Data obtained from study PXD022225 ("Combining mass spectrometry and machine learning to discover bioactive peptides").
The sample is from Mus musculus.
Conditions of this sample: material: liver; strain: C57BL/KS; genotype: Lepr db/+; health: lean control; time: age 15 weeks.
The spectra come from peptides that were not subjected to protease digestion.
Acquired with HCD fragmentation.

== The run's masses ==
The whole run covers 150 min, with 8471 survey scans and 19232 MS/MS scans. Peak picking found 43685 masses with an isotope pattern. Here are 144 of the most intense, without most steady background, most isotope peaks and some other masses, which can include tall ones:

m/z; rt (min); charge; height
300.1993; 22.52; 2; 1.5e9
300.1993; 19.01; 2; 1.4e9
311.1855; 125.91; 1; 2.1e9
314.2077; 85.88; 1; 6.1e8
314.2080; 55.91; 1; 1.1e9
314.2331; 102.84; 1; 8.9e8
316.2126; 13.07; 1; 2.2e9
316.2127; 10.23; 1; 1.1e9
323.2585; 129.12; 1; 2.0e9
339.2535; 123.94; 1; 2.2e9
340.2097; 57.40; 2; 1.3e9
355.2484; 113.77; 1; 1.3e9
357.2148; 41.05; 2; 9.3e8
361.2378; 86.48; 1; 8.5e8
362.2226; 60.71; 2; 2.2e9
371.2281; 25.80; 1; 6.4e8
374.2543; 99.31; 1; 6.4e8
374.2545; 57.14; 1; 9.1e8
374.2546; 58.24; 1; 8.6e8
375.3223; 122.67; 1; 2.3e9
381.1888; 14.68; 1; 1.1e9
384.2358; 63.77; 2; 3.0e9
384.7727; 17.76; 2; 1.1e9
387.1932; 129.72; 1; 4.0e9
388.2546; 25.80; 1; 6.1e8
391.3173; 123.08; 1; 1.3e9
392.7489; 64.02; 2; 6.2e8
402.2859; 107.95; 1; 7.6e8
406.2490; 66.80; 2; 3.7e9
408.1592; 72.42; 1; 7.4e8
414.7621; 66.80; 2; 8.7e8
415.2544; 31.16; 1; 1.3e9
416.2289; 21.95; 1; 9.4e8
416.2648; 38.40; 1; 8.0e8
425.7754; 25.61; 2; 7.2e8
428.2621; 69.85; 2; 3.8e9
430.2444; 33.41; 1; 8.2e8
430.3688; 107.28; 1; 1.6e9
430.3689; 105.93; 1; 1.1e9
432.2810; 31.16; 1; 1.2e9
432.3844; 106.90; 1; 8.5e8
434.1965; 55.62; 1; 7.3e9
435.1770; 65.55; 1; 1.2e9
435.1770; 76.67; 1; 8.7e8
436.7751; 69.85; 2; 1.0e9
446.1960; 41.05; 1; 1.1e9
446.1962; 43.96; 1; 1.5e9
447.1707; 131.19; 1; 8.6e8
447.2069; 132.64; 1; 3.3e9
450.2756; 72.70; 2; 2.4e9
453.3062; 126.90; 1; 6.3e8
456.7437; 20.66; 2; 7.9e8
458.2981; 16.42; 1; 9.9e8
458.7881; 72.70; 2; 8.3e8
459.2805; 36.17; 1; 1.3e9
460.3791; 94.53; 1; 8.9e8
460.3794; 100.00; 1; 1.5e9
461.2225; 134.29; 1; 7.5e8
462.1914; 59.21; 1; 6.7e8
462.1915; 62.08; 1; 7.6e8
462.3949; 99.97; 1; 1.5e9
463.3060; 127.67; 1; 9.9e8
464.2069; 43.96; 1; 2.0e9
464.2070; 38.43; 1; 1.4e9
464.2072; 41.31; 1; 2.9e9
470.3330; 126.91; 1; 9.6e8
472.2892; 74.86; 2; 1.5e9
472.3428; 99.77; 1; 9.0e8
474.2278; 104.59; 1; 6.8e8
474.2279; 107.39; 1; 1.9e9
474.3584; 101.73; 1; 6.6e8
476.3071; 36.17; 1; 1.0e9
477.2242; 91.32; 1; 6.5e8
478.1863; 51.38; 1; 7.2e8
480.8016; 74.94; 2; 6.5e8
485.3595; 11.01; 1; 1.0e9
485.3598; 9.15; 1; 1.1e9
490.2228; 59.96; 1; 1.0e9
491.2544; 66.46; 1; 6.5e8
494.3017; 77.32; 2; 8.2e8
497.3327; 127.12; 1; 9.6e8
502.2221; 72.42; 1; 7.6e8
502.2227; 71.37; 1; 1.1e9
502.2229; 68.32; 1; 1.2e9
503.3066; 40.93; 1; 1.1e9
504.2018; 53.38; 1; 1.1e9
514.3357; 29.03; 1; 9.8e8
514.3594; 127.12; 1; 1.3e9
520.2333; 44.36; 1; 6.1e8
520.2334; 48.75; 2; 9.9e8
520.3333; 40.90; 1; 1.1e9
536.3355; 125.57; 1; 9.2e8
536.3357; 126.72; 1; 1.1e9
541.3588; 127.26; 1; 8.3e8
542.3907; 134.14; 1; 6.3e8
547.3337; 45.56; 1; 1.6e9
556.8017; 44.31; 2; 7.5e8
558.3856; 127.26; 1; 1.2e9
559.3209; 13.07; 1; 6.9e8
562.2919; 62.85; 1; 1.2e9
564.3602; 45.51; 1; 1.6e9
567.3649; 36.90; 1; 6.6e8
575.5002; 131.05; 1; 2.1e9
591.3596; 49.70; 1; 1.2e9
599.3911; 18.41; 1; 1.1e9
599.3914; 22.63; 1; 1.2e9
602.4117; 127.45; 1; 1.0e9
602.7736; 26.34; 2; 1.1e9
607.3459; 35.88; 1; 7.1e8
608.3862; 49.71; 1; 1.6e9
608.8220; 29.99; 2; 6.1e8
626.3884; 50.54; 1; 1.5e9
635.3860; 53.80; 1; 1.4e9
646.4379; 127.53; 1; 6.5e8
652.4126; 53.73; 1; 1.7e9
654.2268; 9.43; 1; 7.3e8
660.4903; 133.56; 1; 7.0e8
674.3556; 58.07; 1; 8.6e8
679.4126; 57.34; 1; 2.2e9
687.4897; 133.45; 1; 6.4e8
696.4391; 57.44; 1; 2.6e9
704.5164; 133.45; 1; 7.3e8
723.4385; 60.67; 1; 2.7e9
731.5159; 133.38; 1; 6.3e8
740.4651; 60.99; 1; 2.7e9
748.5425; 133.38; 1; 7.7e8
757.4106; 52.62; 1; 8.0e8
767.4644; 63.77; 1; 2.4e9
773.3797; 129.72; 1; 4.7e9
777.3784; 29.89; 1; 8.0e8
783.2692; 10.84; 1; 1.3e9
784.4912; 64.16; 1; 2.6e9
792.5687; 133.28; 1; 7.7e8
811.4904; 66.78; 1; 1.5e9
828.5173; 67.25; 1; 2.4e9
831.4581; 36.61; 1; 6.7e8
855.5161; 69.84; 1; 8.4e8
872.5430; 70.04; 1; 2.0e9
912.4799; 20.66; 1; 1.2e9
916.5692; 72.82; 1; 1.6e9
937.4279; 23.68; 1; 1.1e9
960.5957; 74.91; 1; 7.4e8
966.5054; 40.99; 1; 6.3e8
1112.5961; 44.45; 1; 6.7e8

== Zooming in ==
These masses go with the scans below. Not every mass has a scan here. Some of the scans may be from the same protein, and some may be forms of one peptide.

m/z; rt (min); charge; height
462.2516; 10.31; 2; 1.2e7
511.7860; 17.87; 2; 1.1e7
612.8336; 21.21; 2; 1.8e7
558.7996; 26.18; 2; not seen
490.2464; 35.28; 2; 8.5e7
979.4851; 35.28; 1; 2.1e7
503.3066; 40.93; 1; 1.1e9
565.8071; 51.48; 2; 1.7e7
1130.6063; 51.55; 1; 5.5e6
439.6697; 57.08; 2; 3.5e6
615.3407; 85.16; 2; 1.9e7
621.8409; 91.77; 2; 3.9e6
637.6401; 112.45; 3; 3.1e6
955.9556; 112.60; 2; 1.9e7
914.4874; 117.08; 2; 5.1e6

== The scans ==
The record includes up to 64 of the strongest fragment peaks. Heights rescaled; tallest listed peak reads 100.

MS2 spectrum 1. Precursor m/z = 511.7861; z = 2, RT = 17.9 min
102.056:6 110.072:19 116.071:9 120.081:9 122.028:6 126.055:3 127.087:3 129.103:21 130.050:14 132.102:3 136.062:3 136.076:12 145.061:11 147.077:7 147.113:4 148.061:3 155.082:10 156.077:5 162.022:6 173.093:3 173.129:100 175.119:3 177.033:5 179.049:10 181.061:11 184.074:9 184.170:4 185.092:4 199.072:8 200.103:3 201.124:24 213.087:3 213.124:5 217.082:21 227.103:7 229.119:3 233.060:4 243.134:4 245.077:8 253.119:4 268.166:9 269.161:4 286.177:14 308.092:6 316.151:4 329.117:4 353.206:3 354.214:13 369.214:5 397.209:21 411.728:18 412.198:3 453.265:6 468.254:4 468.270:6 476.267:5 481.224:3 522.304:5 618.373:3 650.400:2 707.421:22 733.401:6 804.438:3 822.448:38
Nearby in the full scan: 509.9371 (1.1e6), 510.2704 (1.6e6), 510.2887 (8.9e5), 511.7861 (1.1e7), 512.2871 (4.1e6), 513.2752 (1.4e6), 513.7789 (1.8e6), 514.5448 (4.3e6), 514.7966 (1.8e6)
Peak annotations: 136.076 imm(Y); 173.129 a2; 201.124 b2; 229.119 int. LD; 253.119 y2; 316.151 b3; 354.214 y6 2+; 411.728 y7 2+; 468.270 y8 2+; 522.304 y4; 650.400 y5; 707.421 y6; 804.438 y7-H2O; 822.448 y7
Best candidate: SLDGKRLYA
Posterior probability: 98%

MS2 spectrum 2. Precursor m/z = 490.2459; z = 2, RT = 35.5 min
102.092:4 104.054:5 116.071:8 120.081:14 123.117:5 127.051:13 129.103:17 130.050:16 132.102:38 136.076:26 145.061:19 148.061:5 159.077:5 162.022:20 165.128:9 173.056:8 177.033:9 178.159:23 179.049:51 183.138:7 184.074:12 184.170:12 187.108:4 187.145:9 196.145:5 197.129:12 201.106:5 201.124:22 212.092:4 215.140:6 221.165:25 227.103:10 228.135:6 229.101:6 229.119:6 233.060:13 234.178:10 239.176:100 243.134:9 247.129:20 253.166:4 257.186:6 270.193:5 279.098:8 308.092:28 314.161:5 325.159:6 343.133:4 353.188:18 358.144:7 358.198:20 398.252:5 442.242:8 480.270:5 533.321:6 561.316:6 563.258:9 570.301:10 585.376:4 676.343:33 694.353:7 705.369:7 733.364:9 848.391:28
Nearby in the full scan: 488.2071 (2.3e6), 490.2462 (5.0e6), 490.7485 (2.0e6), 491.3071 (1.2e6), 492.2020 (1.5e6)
Peak annotations: 132.102 y1; 136.076 imm(Y); 145.061 a2; 173.056 b2; 229.119 y2-H2O; 247.129 y2; 398.252 int. IRQ; 442.242 b4; 561.316 int. IRQY; 563.258 int. RQYD; 570.301 b5; 676.343 y5-H2O; 694.353 y5; 705.369 a6; 733.364 b6; 848.391 b7
Best candidate: GDIRQYDI
Posterior probability: 99%

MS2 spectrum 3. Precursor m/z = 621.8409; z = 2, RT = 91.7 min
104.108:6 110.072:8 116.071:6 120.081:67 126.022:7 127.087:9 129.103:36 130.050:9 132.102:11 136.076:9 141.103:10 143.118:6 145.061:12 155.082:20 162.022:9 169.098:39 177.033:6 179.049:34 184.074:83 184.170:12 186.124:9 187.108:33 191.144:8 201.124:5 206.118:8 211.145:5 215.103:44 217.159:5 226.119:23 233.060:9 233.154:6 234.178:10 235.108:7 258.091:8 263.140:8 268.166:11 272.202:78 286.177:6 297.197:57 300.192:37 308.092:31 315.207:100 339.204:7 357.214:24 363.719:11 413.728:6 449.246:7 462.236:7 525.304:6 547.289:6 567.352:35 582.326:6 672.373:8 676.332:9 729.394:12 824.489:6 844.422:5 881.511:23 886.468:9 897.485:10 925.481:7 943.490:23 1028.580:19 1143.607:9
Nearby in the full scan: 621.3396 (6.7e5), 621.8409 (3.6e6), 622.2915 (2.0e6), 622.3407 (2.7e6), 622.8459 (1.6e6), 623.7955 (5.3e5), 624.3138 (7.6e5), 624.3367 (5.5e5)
Peak annotations: 120.081 imm(F); 132.102 y1; 187.108 a2; 215.103 b2; 226.119 int. GPA; 268.166 int. PLG; 300.192 y3; 339.204 y4-H2O; 357.214 y4; 462.236 int. FGKE; 547.289 b5; 567.352 y6; 676.332 b6; 824.489 y8; 881.511 y9; 886.468 b8; 925.481 b9-H2O; 943.490 b9; 1028.580 y10; 1143.607 y11
Best candidate: VDFGKEPLGPAL
Posterior probability: 99%

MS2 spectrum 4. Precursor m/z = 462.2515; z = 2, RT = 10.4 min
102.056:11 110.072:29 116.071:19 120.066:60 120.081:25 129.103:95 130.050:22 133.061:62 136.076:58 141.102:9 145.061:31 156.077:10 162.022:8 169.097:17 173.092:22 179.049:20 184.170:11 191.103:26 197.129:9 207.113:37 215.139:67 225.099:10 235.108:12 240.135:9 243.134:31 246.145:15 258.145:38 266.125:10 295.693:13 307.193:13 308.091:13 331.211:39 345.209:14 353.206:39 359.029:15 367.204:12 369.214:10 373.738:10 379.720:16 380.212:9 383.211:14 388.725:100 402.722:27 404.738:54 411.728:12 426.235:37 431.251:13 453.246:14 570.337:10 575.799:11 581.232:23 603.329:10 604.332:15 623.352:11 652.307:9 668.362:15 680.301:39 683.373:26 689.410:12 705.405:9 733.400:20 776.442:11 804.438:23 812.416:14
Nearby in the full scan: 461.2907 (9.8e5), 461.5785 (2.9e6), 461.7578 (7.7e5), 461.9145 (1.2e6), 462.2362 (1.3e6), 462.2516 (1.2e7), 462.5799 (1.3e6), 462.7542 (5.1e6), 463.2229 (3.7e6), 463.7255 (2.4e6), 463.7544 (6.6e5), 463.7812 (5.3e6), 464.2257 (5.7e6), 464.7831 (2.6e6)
Peak annotations: 102.056 y1-H2O; 120.066 y1; 136.076 imm(Y); 145.061 a2; 173.092 y2-H2O; 191.103 y2; 367.204 b6 2+; 402.722 b7 2+; 404.738 y7 2+; 453.246 precursor-H2O 2+; 570.337 b5; 623.352 y5; 705.405 a6; 733.400 b6; 776.442 a7; 804.438 b7
Best candidate: DGKRLYAT
Posterior probability: 85%

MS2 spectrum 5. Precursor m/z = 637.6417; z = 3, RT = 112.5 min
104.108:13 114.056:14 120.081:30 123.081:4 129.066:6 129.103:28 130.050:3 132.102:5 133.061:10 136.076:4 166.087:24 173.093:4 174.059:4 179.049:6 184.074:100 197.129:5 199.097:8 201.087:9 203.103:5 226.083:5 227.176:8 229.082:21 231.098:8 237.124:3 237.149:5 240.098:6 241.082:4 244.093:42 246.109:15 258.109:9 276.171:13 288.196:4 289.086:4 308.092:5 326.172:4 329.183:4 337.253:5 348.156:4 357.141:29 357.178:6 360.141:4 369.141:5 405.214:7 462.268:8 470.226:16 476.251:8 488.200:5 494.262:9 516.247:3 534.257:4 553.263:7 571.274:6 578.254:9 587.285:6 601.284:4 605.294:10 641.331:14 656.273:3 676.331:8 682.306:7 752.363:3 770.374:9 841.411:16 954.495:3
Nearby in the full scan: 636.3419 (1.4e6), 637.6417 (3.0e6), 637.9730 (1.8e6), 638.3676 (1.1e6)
Peak annotations: 114.056 b1; 120.081 imm(F); 166.087 y1; 201.087 a2; 229.082 b2; 237.124 y2; 329.183 int. KEA; 348.156 y3-H2O; 357.141 b3; 357.178 int. DQL; 360.141 int. TEE; 405.214 int. EFK; 470.226 b4; 476.251 y4-H2O; 488.200 int. TEEQ; 494.262 y4; 534.257 int. EFKE; 553.263 b5-H2O; 571.274 b5; 641.331 y5; 682.306 b6-H2O; 752.363 y6-H2O; 770.374 y6; 841.411 y7; 954.495 y8
Best candidate: [Acetyl]-ADQLTEEQIAEFKEAF
Posterior probability: 99%

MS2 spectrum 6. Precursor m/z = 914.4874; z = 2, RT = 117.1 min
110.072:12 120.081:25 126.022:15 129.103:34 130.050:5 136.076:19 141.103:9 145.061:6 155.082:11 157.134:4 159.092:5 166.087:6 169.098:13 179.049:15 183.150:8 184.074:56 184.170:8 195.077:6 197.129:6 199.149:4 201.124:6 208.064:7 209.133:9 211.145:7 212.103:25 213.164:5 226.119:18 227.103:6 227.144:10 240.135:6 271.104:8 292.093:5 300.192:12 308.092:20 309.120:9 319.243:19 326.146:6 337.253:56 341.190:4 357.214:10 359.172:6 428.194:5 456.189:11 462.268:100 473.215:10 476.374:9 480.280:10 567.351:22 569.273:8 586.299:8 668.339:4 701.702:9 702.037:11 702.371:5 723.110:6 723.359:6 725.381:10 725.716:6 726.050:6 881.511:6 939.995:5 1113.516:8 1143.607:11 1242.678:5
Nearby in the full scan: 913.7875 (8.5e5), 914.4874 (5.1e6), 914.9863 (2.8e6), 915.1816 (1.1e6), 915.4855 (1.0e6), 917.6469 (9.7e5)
Relative to scan 3, this peptide measures about 585.29 Da heavier. Recurring here: that scan's y3, y4, y6, y9 and y11.
Peak annotations: 120.081 imm(F); 195.077 b2-NH3; 212.103 b2; 226.119 int. GPA; 300.192 y3; 309.120 b3-NH3; 326.146 b3; 357.214 y4; 359.172 int. PNF; 456.189 b4-NH3; 473.215 b4; 567.351 y6; 569.273 b5-NH3; 586.299 b5; 668.339 b6-NH3; 881.511 y9; 1143.607 y11; 1242.678 y12
Best candidate: NPNFLVDFGKEPLGPAL
Posterior probability: 99%

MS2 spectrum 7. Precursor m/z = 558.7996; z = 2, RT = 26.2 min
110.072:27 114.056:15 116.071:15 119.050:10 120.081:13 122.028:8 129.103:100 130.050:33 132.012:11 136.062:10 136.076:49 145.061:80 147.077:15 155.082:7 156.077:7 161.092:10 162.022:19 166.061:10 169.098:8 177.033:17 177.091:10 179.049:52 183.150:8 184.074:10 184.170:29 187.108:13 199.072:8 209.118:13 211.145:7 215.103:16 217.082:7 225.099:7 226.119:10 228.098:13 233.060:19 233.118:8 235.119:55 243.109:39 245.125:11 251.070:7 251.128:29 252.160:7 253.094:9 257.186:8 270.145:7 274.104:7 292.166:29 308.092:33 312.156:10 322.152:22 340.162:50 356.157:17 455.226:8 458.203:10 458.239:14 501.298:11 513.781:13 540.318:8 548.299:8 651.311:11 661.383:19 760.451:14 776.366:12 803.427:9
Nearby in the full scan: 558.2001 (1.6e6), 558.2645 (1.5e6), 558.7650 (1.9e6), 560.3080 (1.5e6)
Peak annotations: 129.103 y1-H2O; 187.108 a2; 215.103 b2; 803.427 y8
Best candidate: VDVDTVNGGLK
Posterior probability: 30%

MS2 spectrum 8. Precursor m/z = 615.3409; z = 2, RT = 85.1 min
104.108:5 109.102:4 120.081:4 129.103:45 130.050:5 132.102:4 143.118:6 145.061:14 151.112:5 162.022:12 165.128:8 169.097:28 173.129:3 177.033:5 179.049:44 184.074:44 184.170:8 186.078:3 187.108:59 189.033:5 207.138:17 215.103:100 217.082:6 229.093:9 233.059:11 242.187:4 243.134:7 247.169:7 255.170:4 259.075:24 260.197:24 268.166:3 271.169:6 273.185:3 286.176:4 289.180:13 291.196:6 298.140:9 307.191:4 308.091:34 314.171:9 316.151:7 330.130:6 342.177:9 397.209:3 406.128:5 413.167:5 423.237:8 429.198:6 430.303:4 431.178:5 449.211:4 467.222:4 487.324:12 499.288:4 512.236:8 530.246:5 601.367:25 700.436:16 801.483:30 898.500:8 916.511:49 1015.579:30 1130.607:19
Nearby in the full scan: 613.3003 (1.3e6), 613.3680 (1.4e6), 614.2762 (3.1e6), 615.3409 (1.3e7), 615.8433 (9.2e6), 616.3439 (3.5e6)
Peak annotations: 132.102 y1; 187.108 a2; 215.103 b2; 217.082 int. DT; 229.093 int. NGG; 242.187 y2-H2O; 260.197 y2; 286.176 a3; 298.140 int. VDT-H2O; 314.171 b3; 316.151 int. VDT; 330.130 int. DVD; 342.177 int. NGGL; 429.198 b4; 430.303 y4; 431.178 int. DVDT; 487.324 y5; 499.288 y10-H2O 2+; 512.236 b5-H2O; 530.246 b5; 601.367 y6; 700.436 y7; 801.483 y8; 898.500 y9-H2O; 916.511 y9; 1015.579 y10; 1130.607 y11
Best candidate: VDVDTVNGGLKL
Posterior probability: 99%

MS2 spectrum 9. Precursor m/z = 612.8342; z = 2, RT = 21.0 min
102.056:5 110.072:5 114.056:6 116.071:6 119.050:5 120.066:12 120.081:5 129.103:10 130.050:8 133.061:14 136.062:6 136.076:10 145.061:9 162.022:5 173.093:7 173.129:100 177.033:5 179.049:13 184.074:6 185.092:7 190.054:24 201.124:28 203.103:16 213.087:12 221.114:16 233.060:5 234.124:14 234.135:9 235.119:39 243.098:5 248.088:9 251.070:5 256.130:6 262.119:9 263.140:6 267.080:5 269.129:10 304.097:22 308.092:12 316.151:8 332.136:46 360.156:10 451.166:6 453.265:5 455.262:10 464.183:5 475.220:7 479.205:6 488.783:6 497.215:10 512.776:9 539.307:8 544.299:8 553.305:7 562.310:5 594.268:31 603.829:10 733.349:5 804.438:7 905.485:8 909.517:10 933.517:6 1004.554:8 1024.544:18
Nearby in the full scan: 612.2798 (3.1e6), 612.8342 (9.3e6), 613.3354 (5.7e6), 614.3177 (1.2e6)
Against scan 1, the neutral mass is about 202.10 Da heavier. Shared peaks include scan 1's b2 and b3. Shifted by that mass, divided by the ion's charge: scan 1's y6 to 909.517 (y8 here), y6 2+ to 455.262 (y8 2+ here), y7 to 1024.544 (y9 here), y7 2+ to 512.776 (y9 2+ here).
Peak annotations: 102.056 y1-H2O; 120.066 y1; 136.076 imm(Y); 173.129 a2; 201.124 b2; 203.103 y2-H2O; 221.114 y2; 316.151 b3; 455.262 y8 2+; 512.776 y9 2+; 544.299 b10-H2O 2+; 553.305 b10 2+; 603.829 precursor-H2O 2+; 909.517 y8; 933.517 b8; 1004.554 b9; 1024.544 y9
Best candidate: SLDGKRLYATT
Posterior probability: 99%

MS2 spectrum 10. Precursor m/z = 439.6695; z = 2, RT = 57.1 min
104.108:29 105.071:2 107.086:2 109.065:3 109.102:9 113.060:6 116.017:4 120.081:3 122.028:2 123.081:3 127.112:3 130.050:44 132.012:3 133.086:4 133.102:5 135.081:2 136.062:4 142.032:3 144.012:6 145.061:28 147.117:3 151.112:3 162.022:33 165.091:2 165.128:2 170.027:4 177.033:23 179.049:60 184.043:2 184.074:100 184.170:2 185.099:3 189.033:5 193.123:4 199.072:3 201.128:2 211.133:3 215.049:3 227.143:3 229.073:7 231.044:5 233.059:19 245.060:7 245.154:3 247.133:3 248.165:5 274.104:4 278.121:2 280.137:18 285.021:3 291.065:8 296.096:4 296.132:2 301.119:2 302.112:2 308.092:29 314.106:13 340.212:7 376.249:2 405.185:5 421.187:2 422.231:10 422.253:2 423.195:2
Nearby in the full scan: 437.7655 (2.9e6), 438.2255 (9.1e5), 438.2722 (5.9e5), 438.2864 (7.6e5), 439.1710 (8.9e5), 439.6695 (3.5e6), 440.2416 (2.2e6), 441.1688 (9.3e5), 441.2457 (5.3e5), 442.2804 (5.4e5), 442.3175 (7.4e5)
Peak annotations: no ion series assigned
Best candidate: unassigned

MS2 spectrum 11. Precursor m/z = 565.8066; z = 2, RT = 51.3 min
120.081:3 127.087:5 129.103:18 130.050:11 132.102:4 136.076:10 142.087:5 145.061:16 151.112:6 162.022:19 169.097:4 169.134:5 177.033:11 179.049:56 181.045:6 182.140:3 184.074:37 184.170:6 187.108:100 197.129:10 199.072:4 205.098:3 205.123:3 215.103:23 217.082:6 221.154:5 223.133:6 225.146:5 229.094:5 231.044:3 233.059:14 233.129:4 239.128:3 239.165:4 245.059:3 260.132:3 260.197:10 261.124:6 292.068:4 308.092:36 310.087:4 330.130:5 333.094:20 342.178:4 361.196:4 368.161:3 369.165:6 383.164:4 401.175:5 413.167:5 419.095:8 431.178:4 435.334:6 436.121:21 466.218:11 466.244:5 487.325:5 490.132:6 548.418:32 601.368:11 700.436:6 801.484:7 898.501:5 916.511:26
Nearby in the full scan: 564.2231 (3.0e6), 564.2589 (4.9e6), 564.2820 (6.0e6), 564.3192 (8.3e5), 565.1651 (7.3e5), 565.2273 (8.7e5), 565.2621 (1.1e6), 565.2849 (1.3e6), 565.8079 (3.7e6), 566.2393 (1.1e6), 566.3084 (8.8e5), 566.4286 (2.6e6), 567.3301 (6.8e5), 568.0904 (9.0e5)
Against scan 8, the neutral mass is about 99.07 Da lighter. Recurring here: that scan's y1, y2, y5, y6, y7, y8 and y9. Shifted by that mass: scan 8's b3 to 215.103 (b2 here), b4 to 330.130 (b3 here), b5 to 431.178 (b4 here).
Peak annotations: 132.102 y1; 187.108 a2; 215.103 b2; 229.094 int. NGG; 260.197 y2; 330.130 b3; 342.178 int. NGGL; 413.167 b4-H2O; 431.178 b4; 487.325 y5; 601.368 y6; 700.436 y7; 801.484 y8; 898.501 y9-H2O; 916.511 y9
Best candidate: DVDTVNGGLKL
Posterior probability: 99%

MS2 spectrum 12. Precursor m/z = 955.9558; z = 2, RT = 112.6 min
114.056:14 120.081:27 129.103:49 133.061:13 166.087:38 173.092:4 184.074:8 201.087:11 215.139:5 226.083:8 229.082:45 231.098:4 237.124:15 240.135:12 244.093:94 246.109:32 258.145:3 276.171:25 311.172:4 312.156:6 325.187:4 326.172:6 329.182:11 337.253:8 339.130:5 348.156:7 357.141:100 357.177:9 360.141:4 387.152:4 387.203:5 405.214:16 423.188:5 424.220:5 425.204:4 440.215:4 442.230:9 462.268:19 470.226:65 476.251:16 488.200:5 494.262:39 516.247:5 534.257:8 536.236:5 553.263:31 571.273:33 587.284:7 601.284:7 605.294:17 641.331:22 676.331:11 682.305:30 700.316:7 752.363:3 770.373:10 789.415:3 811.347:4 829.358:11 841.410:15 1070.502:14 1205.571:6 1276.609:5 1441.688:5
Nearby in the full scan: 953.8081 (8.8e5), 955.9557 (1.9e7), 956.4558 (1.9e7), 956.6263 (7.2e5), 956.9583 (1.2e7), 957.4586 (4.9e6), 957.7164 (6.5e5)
The same neutral mass as scan 5, in a different charge state and at about the same time. Recurring here: scan 5's b4, b5, y1, y2, y4, y5, y6 and y7.
Peak annotations: 114.056 b1; 120.081 imm(F); 166.087 y1; 201.087 a2; 215.139 int. LT; 229.082 b2; 231.098 int. TE; 237.124 y2; 240.135 int. KE-H2O; 244.093 int. DQ; 258.145 int. KE; 276.171 int. FK; 311.172 int. KEA-H2O; 329.182 int. KEA; 339.130 b3-H2O; 348.156 y3-H2O; 357.141 b3; 357.177 int. DQL; 360.141 int. TEE; 387.152 int. EEQ; 387.203 int. EFK-H2O; 405.214 int. EFK; 442.230 a4; 470.226 b4; 476.251 y4-H2O; 488.200 int. TEEQ; 494.262 y4; 534.257 int. EFKE; 553.263 b5-H2O; 571.273 b5; 641.331 y5; 682.305 b6-H2O; 700.316 b6; 752.363 y6-H2O; 770.373 y6; 811.347 b7-H2O; 829.358 b7; 841.410 y7; 1070.502 b9; 1441.688 y12
Best candidate: [Acetyl]-ADQLTEEQIAEFKEAF
Posterior probability: 99%

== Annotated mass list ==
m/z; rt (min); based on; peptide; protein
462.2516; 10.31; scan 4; DGKRLYAT; Selenbp2 (or a close relative)
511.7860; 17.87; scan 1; SLDGKRLYA; Selenbp2 (or a close relative)
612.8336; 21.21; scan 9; SLDGKRLYATT; Selenbp2 (or a close relative)
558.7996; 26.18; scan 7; VDVDTVNGGLK (only a guess); Selenbp2, if the peptide is right
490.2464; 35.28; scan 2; GDIRQYDI; Selenbp2 (or a close relative)
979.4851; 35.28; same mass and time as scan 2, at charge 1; GDIRQYDI; Selenbp2 (or a close relative)
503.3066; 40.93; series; probably an ethoxylated polymer, in a series 44.026 Da apart in neutral mass; -
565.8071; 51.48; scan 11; DVDTVNGGLKL; Selenbp2 (or a close relative)
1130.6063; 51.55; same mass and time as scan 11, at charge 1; DVDTVNGGLKL; Selenbp2 (or a close relative)
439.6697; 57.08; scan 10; unlabelled; -
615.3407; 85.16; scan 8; VDVDTVNGGLKL; Selenbp2
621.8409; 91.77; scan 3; VDFGKEPLGPAL; Selenbp2 (or a close relative)
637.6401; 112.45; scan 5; [Acetyl]-ADQLTEEQIAEFKEAF; Calm1 (or a close relative)
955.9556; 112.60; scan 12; [Acetyl]-ADQLTEEQIAEFKEAF; Calm1 (or a close relative)
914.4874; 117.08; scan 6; NPNFLVDFGKEPLGPAL; Selenbp2 (or a close relative)

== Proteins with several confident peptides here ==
- Scans 1, 2, 3, 4, 6, 8, 9 and 11: 8 peptides of Selenium-binding protein 2 (Selenbp2, Q63836). These scans cover residues 330-337, 393-403 and 427-455 of its 472 residues. 7 of the peptides could also come from a close relative. Scan 7 may belong here too.